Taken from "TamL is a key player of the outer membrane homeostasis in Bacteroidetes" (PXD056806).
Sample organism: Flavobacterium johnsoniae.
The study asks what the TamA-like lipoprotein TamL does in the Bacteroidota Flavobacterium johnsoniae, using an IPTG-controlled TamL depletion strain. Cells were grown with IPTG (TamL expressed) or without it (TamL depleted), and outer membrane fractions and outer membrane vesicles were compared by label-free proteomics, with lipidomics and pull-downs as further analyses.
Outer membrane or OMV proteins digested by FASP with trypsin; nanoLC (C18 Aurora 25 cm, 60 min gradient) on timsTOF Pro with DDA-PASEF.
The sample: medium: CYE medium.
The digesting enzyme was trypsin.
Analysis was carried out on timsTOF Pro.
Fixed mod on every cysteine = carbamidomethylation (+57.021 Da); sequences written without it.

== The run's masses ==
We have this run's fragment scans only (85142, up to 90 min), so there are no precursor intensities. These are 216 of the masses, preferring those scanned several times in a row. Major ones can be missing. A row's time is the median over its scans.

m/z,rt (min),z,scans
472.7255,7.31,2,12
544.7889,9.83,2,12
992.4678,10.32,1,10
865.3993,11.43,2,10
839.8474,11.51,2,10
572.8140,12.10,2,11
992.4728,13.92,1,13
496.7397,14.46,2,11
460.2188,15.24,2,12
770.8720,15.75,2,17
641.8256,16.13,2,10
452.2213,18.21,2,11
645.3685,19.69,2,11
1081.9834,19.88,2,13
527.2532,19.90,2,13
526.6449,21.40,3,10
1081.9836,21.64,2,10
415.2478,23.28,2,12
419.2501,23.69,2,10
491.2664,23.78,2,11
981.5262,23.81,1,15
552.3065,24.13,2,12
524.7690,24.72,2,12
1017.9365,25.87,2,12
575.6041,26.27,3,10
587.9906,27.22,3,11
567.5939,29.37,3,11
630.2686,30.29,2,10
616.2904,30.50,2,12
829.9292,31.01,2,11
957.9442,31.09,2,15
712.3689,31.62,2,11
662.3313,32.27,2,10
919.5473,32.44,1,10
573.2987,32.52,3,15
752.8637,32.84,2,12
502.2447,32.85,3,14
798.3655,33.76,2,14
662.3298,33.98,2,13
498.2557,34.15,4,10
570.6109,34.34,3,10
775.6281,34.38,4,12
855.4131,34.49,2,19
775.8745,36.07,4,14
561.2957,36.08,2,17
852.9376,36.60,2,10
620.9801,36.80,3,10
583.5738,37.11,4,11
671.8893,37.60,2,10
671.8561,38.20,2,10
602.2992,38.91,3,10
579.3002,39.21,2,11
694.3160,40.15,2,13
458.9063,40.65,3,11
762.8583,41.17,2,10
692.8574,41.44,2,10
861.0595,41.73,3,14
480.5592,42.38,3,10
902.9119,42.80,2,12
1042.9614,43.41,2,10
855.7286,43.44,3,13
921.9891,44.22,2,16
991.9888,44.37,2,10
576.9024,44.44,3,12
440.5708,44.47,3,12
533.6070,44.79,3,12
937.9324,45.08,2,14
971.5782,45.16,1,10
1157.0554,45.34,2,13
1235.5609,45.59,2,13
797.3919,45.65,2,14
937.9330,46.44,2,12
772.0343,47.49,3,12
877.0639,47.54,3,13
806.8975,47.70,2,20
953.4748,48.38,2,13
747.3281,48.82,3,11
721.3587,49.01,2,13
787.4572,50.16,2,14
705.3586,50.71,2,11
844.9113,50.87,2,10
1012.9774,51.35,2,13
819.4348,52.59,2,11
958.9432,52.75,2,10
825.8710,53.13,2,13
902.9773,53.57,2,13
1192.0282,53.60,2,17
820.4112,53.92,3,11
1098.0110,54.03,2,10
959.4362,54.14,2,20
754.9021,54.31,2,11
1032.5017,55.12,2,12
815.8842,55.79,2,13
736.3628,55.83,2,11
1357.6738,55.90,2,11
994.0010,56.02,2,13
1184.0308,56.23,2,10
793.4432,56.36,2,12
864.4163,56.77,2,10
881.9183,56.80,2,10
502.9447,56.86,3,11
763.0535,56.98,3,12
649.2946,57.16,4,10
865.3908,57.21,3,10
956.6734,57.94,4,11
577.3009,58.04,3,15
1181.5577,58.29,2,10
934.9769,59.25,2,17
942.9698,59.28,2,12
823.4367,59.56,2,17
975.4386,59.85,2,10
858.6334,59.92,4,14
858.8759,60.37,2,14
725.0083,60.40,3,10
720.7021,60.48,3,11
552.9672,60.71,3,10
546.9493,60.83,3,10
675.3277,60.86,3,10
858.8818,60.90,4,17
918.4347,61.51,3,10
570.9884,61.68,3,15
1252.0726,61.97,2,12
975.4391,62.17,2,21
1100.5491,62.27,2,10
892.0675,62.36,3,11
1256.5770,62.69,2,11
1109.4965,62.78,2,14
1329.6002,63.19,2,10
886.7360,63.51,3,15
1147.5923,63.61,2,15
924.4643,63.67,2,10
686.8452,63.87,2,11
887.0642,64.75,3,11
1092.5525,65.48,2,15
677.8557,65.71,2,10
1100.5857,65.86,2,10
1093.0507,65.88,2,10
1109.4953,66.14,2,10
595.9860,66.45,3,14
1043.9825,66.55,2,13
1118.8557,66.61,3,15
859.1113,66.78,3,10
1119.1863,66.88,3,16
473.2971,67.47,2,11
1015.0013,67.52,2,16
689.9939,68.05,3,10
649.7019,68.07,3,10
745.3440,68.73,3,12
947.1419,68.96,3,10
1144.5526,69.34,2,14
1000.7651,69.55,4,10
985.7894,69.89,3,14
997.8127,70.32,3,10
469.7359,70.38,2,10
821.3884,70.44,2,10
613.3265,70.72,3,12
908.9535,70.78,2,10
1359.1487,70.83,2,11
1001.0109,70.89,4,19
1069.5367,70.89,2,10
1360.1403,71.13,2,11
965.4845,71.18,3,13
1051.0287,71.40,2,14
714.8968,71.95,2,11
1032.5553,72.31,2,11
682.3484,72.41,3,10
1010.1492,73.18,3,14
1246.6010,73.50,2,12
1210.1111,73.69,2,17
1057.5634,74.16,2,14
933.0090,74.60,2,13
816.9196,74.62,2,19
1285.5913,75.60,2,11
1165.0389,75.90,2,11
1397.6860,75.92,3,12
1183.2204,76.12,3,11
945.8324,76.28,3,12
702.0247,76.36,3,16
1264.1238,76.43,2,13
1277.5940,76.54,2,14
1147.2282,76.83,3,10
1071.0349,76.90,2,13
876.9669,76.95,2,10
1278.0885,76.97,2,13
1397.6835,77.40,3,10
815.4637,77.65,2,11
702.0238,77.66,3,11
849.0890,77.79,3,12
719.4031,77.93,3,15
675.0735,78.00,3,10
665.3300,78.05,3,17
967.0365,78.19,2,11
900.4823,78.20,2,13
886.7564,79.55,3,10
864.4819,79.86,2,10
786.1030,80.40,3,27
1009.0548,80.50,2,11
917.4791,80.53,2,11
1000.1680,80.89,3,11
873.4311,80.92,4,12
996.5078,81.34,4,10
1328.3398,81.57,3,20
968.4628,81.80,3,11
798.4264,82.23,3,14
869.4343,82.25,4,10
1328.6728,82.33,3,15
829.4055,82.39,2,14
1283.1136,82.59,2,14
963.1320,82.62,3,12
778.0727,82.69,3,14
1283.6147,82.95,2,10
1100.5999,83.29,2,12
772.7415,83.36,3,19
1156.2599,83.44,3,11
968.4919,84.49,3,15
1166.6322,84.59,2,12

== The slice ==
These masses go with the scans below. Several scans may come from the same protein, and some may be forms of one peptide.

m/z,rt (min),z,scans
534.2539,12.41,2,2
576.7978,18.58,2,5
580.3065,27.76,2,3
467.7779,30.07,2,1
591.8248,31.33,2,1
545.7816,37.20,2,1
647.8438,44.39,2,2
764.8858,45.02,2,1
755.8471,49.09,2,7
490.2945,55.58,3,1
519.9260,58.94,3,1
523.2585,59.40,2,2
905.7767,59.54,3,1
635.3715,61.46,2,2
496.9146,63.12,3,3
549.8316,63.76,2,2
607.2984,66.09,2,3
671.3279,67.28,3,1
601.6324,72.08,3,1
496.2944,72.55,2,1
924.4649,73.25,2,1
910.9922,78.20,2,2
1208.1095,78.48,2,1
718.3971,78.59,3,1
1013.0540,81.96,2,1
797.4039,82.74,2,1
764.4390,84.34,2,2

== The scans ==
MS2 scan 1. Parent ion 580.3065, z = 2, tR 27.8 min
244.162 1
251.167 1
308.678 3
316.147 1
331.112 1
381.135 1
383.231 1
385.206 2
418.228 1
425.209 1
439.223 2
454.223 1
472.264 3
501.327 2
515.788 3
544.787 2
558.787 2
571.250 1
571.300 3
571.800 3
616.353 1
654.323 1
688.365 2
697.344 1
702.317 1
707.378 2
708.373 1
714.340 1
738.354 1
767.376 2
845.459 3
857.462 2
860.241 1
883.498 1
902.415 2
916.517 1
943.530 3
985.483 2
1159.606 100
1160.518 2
Putative peptide: ESVIDDAVRR - likely, 70%; ESLVDDAVRR - long shot, 15%
Explained peaks (first sequence): 308.678: y(5)²⁺, 316.147: b(3), 472.264: y(8)²⁺, 501.327: y(4), 515.788: y(9)²⁺, 571.300: prec-H2O²⁺, 571.800: prec-NH3²⁺, 616.353: y(5), 714.340: y(6)-NH3, 943.530: y(8), 985.483: b(9), 1159.606: prec

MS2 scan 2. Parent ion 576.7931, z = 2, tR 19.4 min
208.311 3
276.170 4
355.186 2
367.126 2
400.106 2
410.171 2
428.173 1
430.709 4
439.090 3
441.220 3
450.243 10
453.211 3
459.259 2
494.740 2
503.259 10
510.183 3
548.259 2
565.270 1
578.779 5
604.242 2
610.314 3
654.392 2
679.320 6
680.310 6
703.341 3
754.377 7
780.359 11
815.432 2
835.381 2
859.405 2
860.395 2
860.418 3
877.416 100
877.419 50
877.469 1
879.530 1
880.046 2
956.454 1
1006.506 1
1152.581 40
Putative peptide: FKPTNDAGFR - near certain, 99%
Explained peaks: 276.170: b(2), 450.243: y(4), 494.740: y(9)-NH3²⁺, 503.259: y(9)²⁺, 565.270: y(5), 679.320: y(6), 703.341: b(6), 780.359: y(7), 859.405: y(8)-H2O, 860.395: y(8)-NH3, 877.416: y(8), 1152.581: prec

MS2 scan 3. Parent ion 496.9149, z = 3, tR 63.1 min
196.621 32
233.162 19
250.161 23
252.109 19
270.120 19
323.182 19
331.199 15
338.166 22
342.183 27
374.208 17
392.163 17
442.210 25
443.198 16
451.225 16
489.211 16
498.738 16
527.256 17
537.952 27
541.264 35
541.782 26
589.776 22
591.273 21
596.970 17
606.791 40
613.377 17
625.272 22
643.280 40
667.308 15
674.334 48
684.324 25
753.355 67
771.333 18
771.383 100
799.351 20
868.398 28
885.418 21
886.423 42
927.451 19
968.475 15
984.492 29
Putative peptide: YIMPVNPFENHK - near certain, 99%
Explained peaks: 342.183: internal-IMP, 442.210: internal-MPVN, 527.256: y(4), 606.791: y(10)²⁺, 625.272: internal-PFENH, 674.334: y(5), 753.355: y(6)-H2O, 771.383: y(6), 868.398: y(7)-NH3, 885.418: y(7), 984.492: y(8)

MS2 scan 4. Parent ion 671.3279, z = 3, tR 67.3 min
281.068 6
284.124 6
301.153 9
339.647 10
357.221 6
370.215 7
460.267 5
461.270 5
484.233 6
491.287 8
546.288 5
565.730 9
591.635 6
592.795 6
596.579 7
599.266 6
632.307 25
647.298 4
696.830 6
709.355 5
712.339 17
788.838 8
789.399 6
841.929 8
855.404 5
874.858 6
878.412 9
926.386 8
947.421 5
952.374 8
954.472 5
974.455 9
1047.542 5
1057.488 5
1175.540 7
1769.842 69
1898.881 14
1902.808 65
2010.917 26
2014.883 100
Putative peptide: IELYTEAFAHQYDLGNK - very likely, 90%
Explained peaks: 301.153: y(3)-NH3, 546.288: y(5), 632.307: y(11)²⁺, 696.830: y(12)²⁺, 709.355: y(6), 974.455: y(8), 1175.540: y(10)-NH3, 1769.842: y(15), 1898.881: y(16)

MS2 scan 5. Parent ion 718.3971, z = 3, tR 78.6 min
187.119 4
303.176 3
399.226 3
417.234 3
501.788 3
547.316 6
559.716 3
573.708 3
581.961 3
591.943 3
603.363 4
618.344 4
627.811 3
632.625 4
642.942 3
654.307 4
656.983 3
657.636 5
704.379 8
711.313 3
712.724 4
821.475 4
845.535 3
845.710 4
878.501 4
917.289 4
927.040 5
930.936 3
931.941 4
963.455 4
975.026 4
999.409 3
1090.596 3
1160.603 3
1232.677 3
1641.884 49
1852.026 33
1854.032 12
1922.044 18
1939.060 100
Putative peptide: TLSPIPLAEAASWDLEAIKK - likely, 80%
Explained peaks: 399.226: b(4), 501.788: y(8)²⁺, 712.724: prec-NH3³⁺, 1641.884: y(15), 1852.026: y(17), 1922.044: y(18)-NH3, 1939.060: y(18)

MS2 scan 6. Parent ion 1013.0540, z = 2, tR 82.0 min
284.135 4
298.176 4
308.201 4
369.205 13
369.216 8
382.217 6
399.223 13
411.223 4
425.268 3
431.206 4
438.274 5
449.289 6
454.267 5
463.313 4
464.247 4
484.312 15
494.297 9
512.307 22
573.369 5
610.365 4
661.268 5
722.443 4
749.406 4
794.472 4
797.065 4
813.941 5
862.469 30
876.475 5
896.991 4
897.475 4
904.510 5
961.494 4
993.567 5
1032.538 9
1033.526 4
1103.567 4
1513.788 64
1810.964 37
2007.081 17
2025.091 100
Putative peptide: TLSPIPLAEAASWDLEAIK - near certain, 99%
Explained peaks: 298.176: internal-LSP, 399.223: b(4), 411.223: internal-PLAE, 484.312: a(5), 494.297: b(5)-H2O, 512.307: b(5), 573.369: y(5), 722.443: b(7), 813.941: y(15)²⁺, 862.469: y(16)²⁺, 896.991: y(17)-H2O²⁺, 897.475: y(17)-NH3²⁺, 904.510: b(9)-H2O, 961.494: y(8), 993.567: b(10), 1032.538: y(9), 1103.567: y(10), 1513.788: y(14), 1810.964: y(17), 2025.091: prec

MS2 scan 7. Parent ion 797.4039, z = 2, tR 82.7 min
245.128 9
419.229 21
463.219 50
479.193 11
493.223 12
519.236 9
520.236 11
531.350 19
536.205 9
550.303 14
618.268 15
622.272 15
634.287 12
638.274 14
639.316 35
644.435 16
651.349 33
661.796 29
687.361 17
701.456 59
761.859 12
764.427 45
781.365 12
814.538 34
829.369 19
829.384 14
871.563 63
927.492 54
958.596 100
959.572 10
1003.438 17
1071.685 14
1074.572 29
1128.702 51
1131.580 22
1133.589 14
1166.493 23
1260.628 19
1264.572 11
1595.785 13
Putative peptide: YGIEGFYLTDLFR - near certain, 99%
Explained peaks: 463.219: b(4), 520.236: b(5), 550.303: y(4), 651.349: y(5), 687.361: y(11)²⁺, 764.427: y(6), 927.492: y(7), 1074.572: y(8), 1131.580: y(9), 1260.628: y(10)

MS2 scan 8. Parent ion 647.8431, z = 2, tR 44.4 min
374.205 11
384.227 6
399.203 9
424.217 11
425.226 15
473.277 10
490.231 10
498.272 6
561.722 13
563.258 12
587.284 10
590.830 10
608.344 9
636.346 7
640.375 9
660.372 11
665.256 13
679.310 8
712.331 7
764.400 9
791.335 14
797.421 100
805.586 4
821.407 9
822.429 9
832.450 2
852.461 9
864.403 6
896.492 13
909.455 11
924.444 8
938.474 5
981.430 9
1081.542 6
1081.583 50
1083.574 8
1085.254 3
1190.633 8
Putative peptide: NVGQVPIYYNK - near certain, 99%
Explained peaks: 384.227: internal-VGQV, 399.203: b(4), 424.217: y(3), 473.277: internal-VPIY, 498.272: b(5), 587.284: y(4), 590.830: y(10)²⁺, 797.421: y(6), 896.492: y(7), 1081.583: y(9)

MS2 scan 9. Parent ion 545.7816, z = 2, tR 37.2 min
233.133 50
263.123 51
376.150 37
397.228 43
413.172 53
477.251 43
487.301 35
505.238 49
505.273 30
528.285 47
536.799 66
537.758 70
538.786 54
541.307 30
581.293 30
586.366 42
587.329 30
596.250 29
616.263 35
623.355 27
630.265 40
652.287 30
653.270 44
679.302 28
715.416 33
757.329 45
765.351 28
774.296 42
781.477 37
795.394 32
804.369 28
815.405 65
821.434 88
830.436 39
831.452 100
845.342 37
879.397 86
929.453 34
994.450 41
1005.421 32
Putative peptide: M[+15.9949]IDEVQALR - toss-up, 45%; M[+15.9949]LDEVQALR - toss-up, 45%
Explained peaks (first sequence): 233.133: a(2), 376.150: b(3), 487.301: y(4), 586.366: y(5), 715.416: y(6), 830.436: y(7)

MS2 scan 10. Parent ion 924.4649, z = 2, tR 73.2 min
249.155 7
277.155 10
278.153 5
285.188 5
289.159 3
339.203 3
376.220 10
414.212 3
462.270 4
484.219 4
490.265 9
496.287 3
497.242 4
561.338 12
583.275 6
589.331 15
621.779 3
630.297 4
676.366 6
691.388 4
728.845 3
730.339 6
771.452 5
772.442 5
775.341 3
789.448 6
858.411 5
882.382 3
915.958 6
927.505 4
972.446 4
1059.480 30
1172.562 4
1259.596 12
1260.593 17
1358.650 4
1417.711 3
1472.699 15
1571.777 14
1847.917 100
Putative peptide: YLVGGVSISNQFSDFSK - near certain, 99%
Explained peaks: 249.155: a(2), 277.155: b(2), 376.220: b(3), 462.270: a(5), 490.265: b(5), 561.338: a(6), 583.275: y(5), 589.331: b(6), 621.779: y(11)-NH3²⁺, 630.297: y(11)²⁺, 676.366: b(7), 730.339: y(6), 771.452: b(8)-H2O, 789.448: b(8), 858.411: y(7), 915.958: prec-NH3²⁺, 972.446: y(8), 1059.480: y(9), 1172.562: y(10), 1259.596: y(11), 1260.593: y(11) isotope, 1358.650: y(12), 1472.699: y(14), 1571.777: y(15), 1847.917: prec

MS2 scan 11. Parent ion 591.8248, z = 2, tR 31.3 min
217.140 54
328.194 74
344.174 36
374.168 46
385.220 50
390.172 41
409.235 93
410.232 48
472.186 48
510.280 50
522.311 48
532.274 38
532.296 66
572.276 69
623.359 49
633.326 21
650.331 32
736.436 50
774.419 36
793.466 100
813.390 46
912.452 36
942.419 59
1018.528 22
Putative peptide: FGGQGITIHPR - near certain, 99%
Explained peaks: 390.172: b(4), 409.235: y(3), 522.311: y(4), 623.359: y(5), 736.436: y(6), 774.419: b(8), 793.466: y(7), 1018.528: y(10)-NH3

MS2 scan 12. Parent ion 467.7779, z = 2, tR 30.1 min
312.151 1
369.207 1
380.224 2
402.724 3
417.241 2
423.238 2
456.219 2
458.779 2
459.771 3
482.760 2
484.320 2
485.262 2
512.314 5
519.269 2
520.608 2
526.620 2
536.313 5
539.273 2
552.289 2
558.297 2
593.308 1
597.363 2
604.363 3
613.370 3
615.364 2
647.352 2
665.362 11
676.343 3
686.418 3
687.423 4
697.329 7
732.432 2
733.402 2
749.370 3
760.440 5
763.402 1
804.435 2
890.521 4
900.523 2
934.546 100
Putative peptide: LREITFR - near certain, 99%
Explained peaks: 402.724: y(6)-NH3²⁺, 423.238: y(3), 458.779: prec-H2O²⁺, 512.314: b(4), 536.313: y(4), 613.370: b(5), 647.352: y(5)-H2O, 665.362: y(5), 760.440: b(6), 804.435: y(6)-NH3, 934.546: prec

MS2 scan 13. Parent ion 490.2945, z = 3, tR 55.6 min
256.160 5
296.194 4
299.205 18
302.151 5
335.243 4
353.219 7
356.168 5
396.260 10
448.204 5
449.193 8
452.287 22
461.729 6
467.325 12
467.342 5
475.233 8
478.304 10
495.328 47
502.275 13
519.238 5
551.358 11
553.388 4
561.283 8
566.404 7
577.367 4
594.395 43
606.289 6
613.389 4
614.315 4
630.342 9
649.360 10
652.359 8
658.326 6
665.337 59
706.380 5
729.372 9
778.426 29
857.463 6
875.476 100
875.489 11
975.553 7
Putative peptide: AKVPVVPIYFHAK - near certain, 99%
Explained peaks: 296.194: internal-VPV, 299.205: b(3), 356.168: internal-FHA, 396.260: b(4), 478.304: b(5)-NH3, 495.328: b(5), 502.275: y(4), 561.283: internal-IYFH, 566.404: a(6), 577.367: b(6)-NH3, 594.395: b(6), 665.337: y(5), 729.372: internal-PIYFHA, 778.426: y(6), 875.476: y(7)

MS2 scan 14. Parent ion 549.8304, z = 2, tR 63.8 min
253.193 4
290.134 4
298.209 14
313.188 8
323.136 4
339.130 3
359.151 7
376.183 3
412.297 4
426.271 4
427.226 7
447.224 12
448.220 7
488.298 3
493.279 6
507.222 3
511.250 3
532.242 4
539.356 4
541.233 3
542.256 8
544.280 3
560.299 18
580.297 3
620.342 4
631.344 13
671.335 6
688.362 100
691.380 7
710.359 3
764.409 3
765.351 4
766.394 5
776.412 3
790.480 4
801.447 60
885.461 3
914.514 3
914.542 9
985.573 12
Putative peptide: IALIGALANDK - near certain, 99%
Explained peaks: 298.209: b(3), 313.188: internal-GALA, 359.151: y(3)-NH3, 376.183: y(3), 447.224: y(4), 493.279: y(10)²⁺, 539.356: b(6), 560.299: y(5), 631.344: y(6), 671.335: y(7)-NH3, 688.362: y(7), 801.447: y(8), 914.542: y(9), 985.573: y(10)

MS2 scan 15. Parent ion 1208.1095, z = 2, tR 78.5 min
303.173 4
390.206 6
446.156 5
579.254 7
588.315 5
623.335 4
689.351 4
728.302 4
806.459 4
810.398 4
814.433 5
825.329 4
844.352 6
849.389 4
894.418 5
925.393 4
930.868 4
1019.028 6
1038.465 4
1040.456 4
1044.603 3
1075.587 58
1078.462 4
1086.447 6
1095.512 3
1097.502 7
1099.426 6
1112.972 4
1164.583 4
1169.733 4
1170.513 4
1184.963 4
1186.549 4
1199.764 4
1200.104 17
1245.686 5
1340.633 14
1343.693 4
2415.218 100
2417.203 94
Putative peptide: TFMNSFNTLNGIPATGSVFLQR - toss-up, 60%
Explained peaks: 303.173: y(2), 623.335: y(12)²⁺, 728.302: b(6), 806.459: y(7), 825.329: b(7)-NH3, 925.393: b(8)-H2O, 1038.465: b(9)-H2O, 1075.587: y(10), 1170.513: b(10), 1245.686: y(12), 1340.633: b(12)

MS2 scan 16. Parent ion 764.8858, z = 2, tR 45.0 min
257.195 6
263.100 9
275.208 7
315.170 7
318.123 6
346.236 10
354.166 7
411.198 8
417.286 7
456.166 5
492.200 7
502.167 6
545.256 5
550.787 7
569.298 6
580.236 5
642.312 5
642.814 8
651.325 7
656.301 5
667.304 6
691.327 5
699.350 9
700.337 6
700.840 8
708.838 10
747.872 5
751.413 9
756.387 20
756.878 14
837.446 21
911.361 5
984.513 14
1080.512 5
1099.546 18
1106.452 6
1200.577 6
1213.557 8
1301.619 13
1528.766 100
Putative peptide: INTTDFSGFEAAKK - near certain, 99%
Explained peaks: 257.195: y(2)-H2O, 275.208: y(2), 417.286: y(4), 545.256: b(5), 642.312: y(12)-H2O²⁺, 642.814: y(12)-NH3²⁺, 651.325: y(12)²⁺, 699.350: y(13)-H2O²⁺, 756.387: prec-NH3²⁺, 837.446: y(8), 984.513: y(9), 1099.546: y(10), 1200.577: y(11), 1301.619: y(12), 1528.766: prec

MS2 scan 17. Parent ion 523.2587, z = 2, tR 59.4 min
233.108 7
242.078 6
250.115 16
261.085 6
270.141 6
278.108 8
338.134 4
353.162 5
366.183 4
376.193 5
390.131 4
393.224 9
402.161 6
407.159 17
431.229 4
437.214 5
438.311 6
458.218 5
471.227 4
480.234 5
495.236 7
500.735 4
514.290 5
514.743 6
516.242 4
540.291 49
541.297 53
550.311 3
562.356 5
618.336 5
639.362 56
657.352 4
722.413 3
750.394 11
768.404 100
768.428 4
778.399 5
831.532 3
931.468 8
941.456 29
Putative peptide: NYEVFFAR - near certain, 99%
Explained peaks: 250.115: a(2), 261.085: b(2)-NH3, 366.183: internal-FFA, 390.131: b(3)-NH3, 393.224: y(3), 407.159: b(3), 514.743: prec-NH3²⁺, 540.291: y(4), 639.362: y(5), 750.394: y(6)-H2O, 768.404: y(6), 931.468: y(7)

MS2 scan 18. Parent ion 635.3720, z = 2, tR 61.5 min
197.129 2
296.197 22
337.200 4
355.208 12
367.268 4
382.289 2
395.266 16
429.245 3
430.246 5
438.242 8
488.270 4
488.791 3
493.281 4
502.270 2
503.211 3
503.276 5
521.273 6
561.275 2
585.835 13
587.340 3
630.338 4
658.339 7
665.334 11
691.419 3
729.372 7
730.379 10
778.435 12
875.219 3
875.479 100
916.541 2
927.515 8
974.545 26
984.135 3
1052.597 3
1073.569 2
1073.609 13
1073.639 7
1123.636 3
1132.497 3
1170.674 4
Compared with scan 13, the neutral mass is about 199.13 Da lighter. Recurring here: scan 13's y(4), y(5), y(6) and y(7). Shifted by that mass: that scan's b(4) to 197.129 (b(2) here), b(5) to 296.197 (b(3) here), b(6) to 395.266 (b(4) here).
Putative peptide: VPVVPIYFHAK - near certain, 99%
Explained peaks: 197.129: b(2), 296.197: b(3), 337.200: y(3)-H2O, 355.208: y(3), 367.268: a(4), 395.266: b(4), 438.242: y(7)²⁺, 502.270: y(4), 521.273: internal-PIYF, 585.835: y(10)²⁺, 658.339: internal-PIYFH, 665.334: y(5), 729.372: internal-PIYFHA, 778.435: y(6), 875.479: y(7), 974.545: y(8), 1052.597: b(9), 1073.609: y(9), 1123.636: b(10), 1170.674: y(10)

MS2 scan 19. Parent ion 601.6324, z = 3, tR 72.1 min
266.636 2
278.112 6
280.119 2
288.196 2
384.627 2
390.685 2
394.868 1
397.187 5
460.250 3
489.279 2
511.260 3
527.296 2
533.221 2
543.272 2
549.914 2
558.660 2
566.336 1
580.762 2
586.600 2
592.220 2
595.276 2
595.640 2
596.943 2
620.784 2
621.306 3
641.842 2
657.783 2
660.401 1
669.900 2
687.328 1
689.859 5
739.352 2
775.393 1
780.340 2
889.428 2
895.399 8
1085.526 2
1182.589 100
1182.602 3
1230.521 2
Putative peptide: YIMPVNPFENHKDAK - long shot, 30%
Explained peaks: 543.272: y(9)²⁺, 595.640: prec-H2O³⁺, 1085.526: y(9)

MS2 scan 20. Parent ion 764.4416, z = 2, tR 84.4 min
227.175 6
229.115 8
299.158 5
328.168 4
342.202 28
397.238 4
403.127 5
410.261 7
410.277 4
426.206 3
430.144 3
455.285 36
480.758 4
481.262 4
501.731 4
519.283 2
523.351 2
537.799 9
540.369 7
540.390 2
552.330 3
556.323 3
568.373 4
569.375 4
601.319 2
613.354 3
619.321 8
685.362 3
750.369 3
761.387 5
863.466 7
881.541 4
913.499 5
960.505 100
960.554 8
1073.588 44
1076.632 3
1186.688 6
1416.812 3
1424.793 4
Putative peptide: IDLLLPLMTLEEK - near certain, 99%
Explained peaks: 227.175: internal-LL, 229.115: b(2), 342.202: b(3), 455.285: b(4), 480.758: y(8)²⁺, 481.262: y(8)²⁺ isotope, 568.373: b(5), 601.319: y(5)-H2O, 619.321: y(5), 685.362: internal-PLMTLE, 750.369: y(6), 863.466: y(7), 960.505: y(8), 1073.588: y(9), 1186.688: y(10)

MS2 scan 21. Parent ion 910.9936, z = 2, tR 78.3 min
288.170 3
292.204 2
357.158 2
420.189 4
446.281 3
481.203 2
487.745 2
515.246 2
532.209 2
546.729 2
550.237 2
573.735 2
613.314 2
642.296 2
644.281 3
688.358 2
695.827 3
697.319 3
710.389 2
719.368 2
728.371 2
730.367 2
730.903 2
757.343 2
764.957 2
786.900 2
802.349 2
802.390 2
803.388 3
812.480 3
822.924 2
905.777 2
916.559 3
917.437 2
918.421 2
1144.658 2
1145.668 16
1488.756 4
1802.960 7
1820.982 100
Putative peptide: EYQQKPMPLFLLWK - toss-up, 60%
Explained peaks: 446.281: y(3), 532.209: b(4)-NH3, 688.358: b(11)²⁺, 757.343: b(6)-NH3, 916.559: y(7), 1144.658: y(9), 1820.982: prec

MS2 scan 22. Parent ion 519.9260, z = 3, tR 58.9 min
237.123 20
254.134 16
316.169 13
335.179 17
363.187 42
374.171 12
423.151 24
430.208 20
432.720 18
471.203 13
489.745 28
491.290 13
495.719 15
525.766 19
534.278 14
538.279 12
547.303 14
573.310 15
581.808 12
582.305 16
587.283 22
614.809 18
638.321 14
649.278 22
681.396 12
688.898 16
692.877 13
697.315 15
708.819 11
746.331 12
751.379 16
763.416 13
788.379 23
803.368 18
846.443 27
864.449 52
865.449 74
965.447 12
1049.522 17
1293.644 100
Putative peptide: TYMLANPFEKDTK - near certain, 99%
Explained peaks: 237.123: a(2), 316.169: internal-MLA, 363.187: y(3), 374.171: internal-PFE, 430.208: internal-MLAN, 432.720: y(7)²⁺, 489.745: y(8)²⁺, 491.290: y(4), 581.808: y(10)²⁺, 582.305: y(10)²⁺ isotope, 638.321: y(11)-H2O²⁺, 697.315: b(12)-H2O²⁺, 846.443: y(7)-H2O, 864.449: y(7), 1049.522: y(9), 1293.644: y(11)

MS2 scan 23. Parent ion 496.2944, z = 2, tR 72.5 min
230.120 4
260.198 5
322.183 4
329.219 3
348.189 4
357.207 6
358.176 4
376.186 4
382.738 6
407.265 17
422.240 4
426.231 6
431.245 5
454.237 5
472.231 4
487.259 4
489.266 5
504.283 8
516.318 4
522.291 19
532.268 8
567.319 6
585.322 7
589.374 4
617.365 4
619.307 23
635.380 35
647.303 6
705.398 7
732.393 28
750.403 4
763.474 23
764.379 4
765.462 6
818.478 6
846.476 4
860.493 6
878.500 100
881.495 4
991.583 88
Putative peptide: IDKDIFIK - near certain, 99%
Explained peaks: 260.198: y(2), 329.219: a(3), 357.207: b(3), 376.186: internal-DIF, 407.265: y(3), 431.245: y(7)-NH3²⁺, 454.237: b(4)-H2O, 472.231: b(4), 504.283: internal-KDIF, 567.319: b(5)-H2O, 585.322: b(5), 617.365: y(5)-H2O, 635.380: y(5), 732.393: b(6), 763.474: y(6), 860.493: y(7)-H2O, 878.500: y(7), 991.583: prec

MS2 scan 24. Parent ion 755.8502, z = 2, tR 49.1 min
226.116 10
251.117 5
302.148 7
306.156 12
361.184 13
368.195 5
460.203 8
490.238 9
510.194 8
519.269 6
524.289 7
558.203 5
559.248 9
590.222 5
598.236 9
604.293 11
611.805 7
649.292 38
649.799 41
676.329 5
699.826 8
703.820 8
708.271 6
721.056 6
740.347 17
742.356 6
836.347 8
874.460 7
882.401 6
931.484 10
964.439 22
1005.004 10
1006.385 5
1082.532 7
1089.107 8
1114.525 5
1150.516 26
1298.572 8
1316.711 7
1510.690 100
Putative peptide: NVFWSHYSDVEK - very likely, 90%
Explained peaks: 361.184: b(3), 649.292: y(10)²⁺, 649.799: y(10)²⁺ isotope, 740.347: y(6), 964.439: y(8), 1150.516: y(9), 1510.690: prec

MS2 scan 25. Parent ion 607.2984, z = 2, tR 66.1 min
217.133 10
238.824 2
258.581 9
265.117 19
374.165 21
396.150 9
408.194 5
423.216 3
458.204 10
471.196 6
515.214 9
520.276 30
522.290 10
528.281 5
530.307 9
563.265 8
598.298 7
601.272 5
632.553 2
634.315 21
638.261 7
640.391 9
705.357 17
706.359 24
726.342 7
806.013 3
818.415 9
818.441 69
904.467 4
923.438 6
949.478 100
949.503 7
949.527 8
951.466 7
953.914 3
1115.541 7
Against scan 22, this peptide measures about 344.17 Da lighter. Moved by the same mass: that scan's y(7) to 520.276 (y(4) here), y(9) to 705.357 (y(6) here), y(11) to 949.478 (y(8) here).
Putative peptide: TYMLANPFEK - near certain, 99%
Explained peaks: 265.117: b(2), 408.194: internal-YML, 423.216: y(3), 520.276: y(4), 598.298: prec-H2O²⁺, 634.315: y(5), 705.357: y(6), 818.441: y(7), 949.478: y(8)

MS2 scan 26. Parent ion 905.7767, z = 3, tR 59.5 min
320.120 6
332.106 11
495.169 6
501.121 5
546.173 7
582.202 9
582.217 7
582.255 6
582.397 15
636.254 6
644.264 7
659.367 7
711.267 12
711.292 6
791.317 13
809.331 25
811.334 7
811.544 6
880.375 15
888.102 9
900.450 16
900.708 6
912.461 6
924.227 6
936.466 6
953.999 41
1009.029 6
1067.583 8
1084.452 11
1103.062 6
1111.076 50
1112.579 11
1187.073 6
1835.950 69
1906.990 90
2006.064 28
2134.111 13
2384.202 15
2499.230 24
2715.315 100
Putative peptide: SEDYSQVAGFDAGADDYITKPIKPK - very likely, 90%
Explained peaks: 332.106: b(3), 495.169: b(4), 582.202: b(5), 582.397: y(5), 659.367: y(11)²⁺, 791.317: b(7)-H2O, 809.331: b(7), 811.544: y(7), 880.375: b(8), 953.999: y(18)²⁺, 1084.452: b(10), 1111.076: y(21)²⁺, 1835.950: y(17), 1906.990: y(18), 2006.064: y(19), 2134.111: y(20), 2384.202: y(22), 2499.230: y(23), 2715.315: prec

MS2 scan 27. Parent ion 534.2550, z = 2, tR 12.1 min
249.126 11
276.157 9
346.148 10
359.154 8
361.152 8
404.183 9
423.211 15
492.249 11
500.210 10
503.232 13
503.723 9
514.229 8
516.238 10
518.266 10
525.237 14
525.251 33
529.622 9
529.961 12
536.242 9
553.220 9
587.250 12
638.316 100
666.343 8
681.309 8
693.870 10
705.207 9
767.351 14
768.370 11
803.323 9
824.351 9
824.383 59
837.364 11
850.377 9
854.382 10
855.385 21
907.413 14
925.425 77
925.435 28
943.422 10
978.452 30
Putative peptide: AATGETNFEK - near certain, 99%
Explained peaks: 276.157: y(2), 359.154: internal-ATGE, 404.183: y(7)-NH3²⁺, 525.251: prec-H2O²⁺, 638.316: y(5), 767.351: y(6), 824.383: y(7), 907.413: y(8)-H2O, 925.425: y(8), 978.452: y(9)-H2O

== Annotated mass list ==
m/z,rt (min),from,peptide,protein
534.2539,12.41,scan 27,AATGETNFEK,ilvC
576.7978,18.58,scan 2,FKPTNDAGFR,Membrane protein involved in aromatic hydrocarbon degradation (A5FA29)
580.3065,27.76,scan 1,ESVIDDAVRR (uncertain),"beta-glucosidase (A5FD44), if the peptide is right"
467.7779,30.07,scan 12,LREITFR,Phospholipid/glycerol acyltransferase (A5FLQ1)
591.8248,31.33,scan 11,FGGQGITIHPR,pdxJ
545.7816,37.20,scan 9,M[+15.9949]IDEVQALR (I or L uncertain),Phospholipid/glycerol acyltransferase (A5FLQ1)
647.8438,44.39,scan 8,NVGQVPIYYNK,a variant or close relative of beta-glucosidase (A5FD44)
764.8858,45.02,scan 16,INTTDFSGFEAAKK,beta-glucosidase (A5FD44)
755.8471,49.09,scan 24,NVFWSHYSDVEK,beta-glucosidase (A5FD44)
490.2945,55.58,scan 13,AKVPVVPIYFHAK,Phospholipid/glycerol acyltransferase (A5FLQ1)
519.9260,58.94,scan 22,TYMLANPFEKDTK,Phospholipid/glycerol acyltransferase (A5FLQ1)
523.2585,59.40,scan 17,NYEVFFAR,Phospholipid/glycerol acyltransferase (A5FLQ1)
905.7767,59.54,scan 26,SEDYSQVAGFDAGADDYITKPIKPK,Phosphate regulon transcriptional regulatory protein PhoB (A0A1M5TCE9)
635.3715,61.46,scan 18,VPVVPIYFHAK,Phospholipid/glycerol acyltransferase (A5FLQ1)
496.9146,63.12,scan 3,YIMPVNPFENHK,Phospholipid/glycerol acyltransferase (A5FLQ1)
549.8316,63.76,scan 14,IALIGALANDK,beta-glucosidase (A5FD44)
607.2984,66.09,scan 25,TYMLANPFEK,Phospholipid/glycerol acyltransferase (A5FLQ1)
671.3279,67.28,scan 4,IELYTEAFAHQYDLGNK,pdxJ
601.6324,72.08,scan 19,YIMPVNPFENHKDAK (only a guess),"Phospholipid/glycerol acyltransferase (A5FLQ1), if the peptide is right"
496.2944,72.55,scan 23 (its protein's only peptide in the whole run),IDKDIFIK,Peptidase M16 (A0A1J7BYG2) (rests on one peptide)
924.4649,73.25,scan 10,YLVGGVSISNQFSDFSK,Phospholipid/glycerol acyltransferase (A5FLQ1)
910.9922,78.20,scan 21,EYQQKPMPLFLLWK (uncertain),"Phospholipid/glycerol acyltransferase (A5FLQ1), if the peptide is right"
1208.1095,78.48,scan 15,TFMNSFNTLNGIPATGSVFLQR (uncertain),"beta-glucosidase (A5FD44), if the peptide is right"
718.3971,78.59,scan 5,TLSPIPLAEAASWDLEAIKK (uncertain),"a variant or close relative of beta-glucosidase (A5FD44), if the peptide is right"
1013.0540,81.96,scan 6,TLSPIPLAEAASWDLEAIK,beta-glucosidase (A5FD44)
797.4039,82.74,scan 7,YGIEGFYLTDLFR,Phospholipid/glycerol acyltransferase (A5FLQ1)
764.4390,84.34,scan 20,IDLLLPLMTLEEK,a variant or close relative of beta-glucosidase (A5FD44)

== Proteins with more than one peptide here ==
- Scans 3, 7, 9, 10, 12, 13, 17, 18, 22 and 25: 10 peptides of Phospholipid/glycerol acyltransferase (Fjoh_0833, A5FLQ1). These scans cover residues 125-136, 191-203, 265-277, 302-310, 321-328, 342-348, 396-408 and 458-474 of its 600 residues. Scans 19 and 21 may belong here too.
- Scans 4 and 11: 2 peptides of Pyridoxine 5'-phosphate synthase (pdxJ, A5FJ95). These scans cover residues 35-45 and 150-166 of its 237 residues.
- Scans 6, 8, 14, 16, 20 and 24: 6 peptides of beta-glucosidase (Fjoh_3861, A5FD44) or of its close relatives. Scans 1, 5 and 15 may belong here too.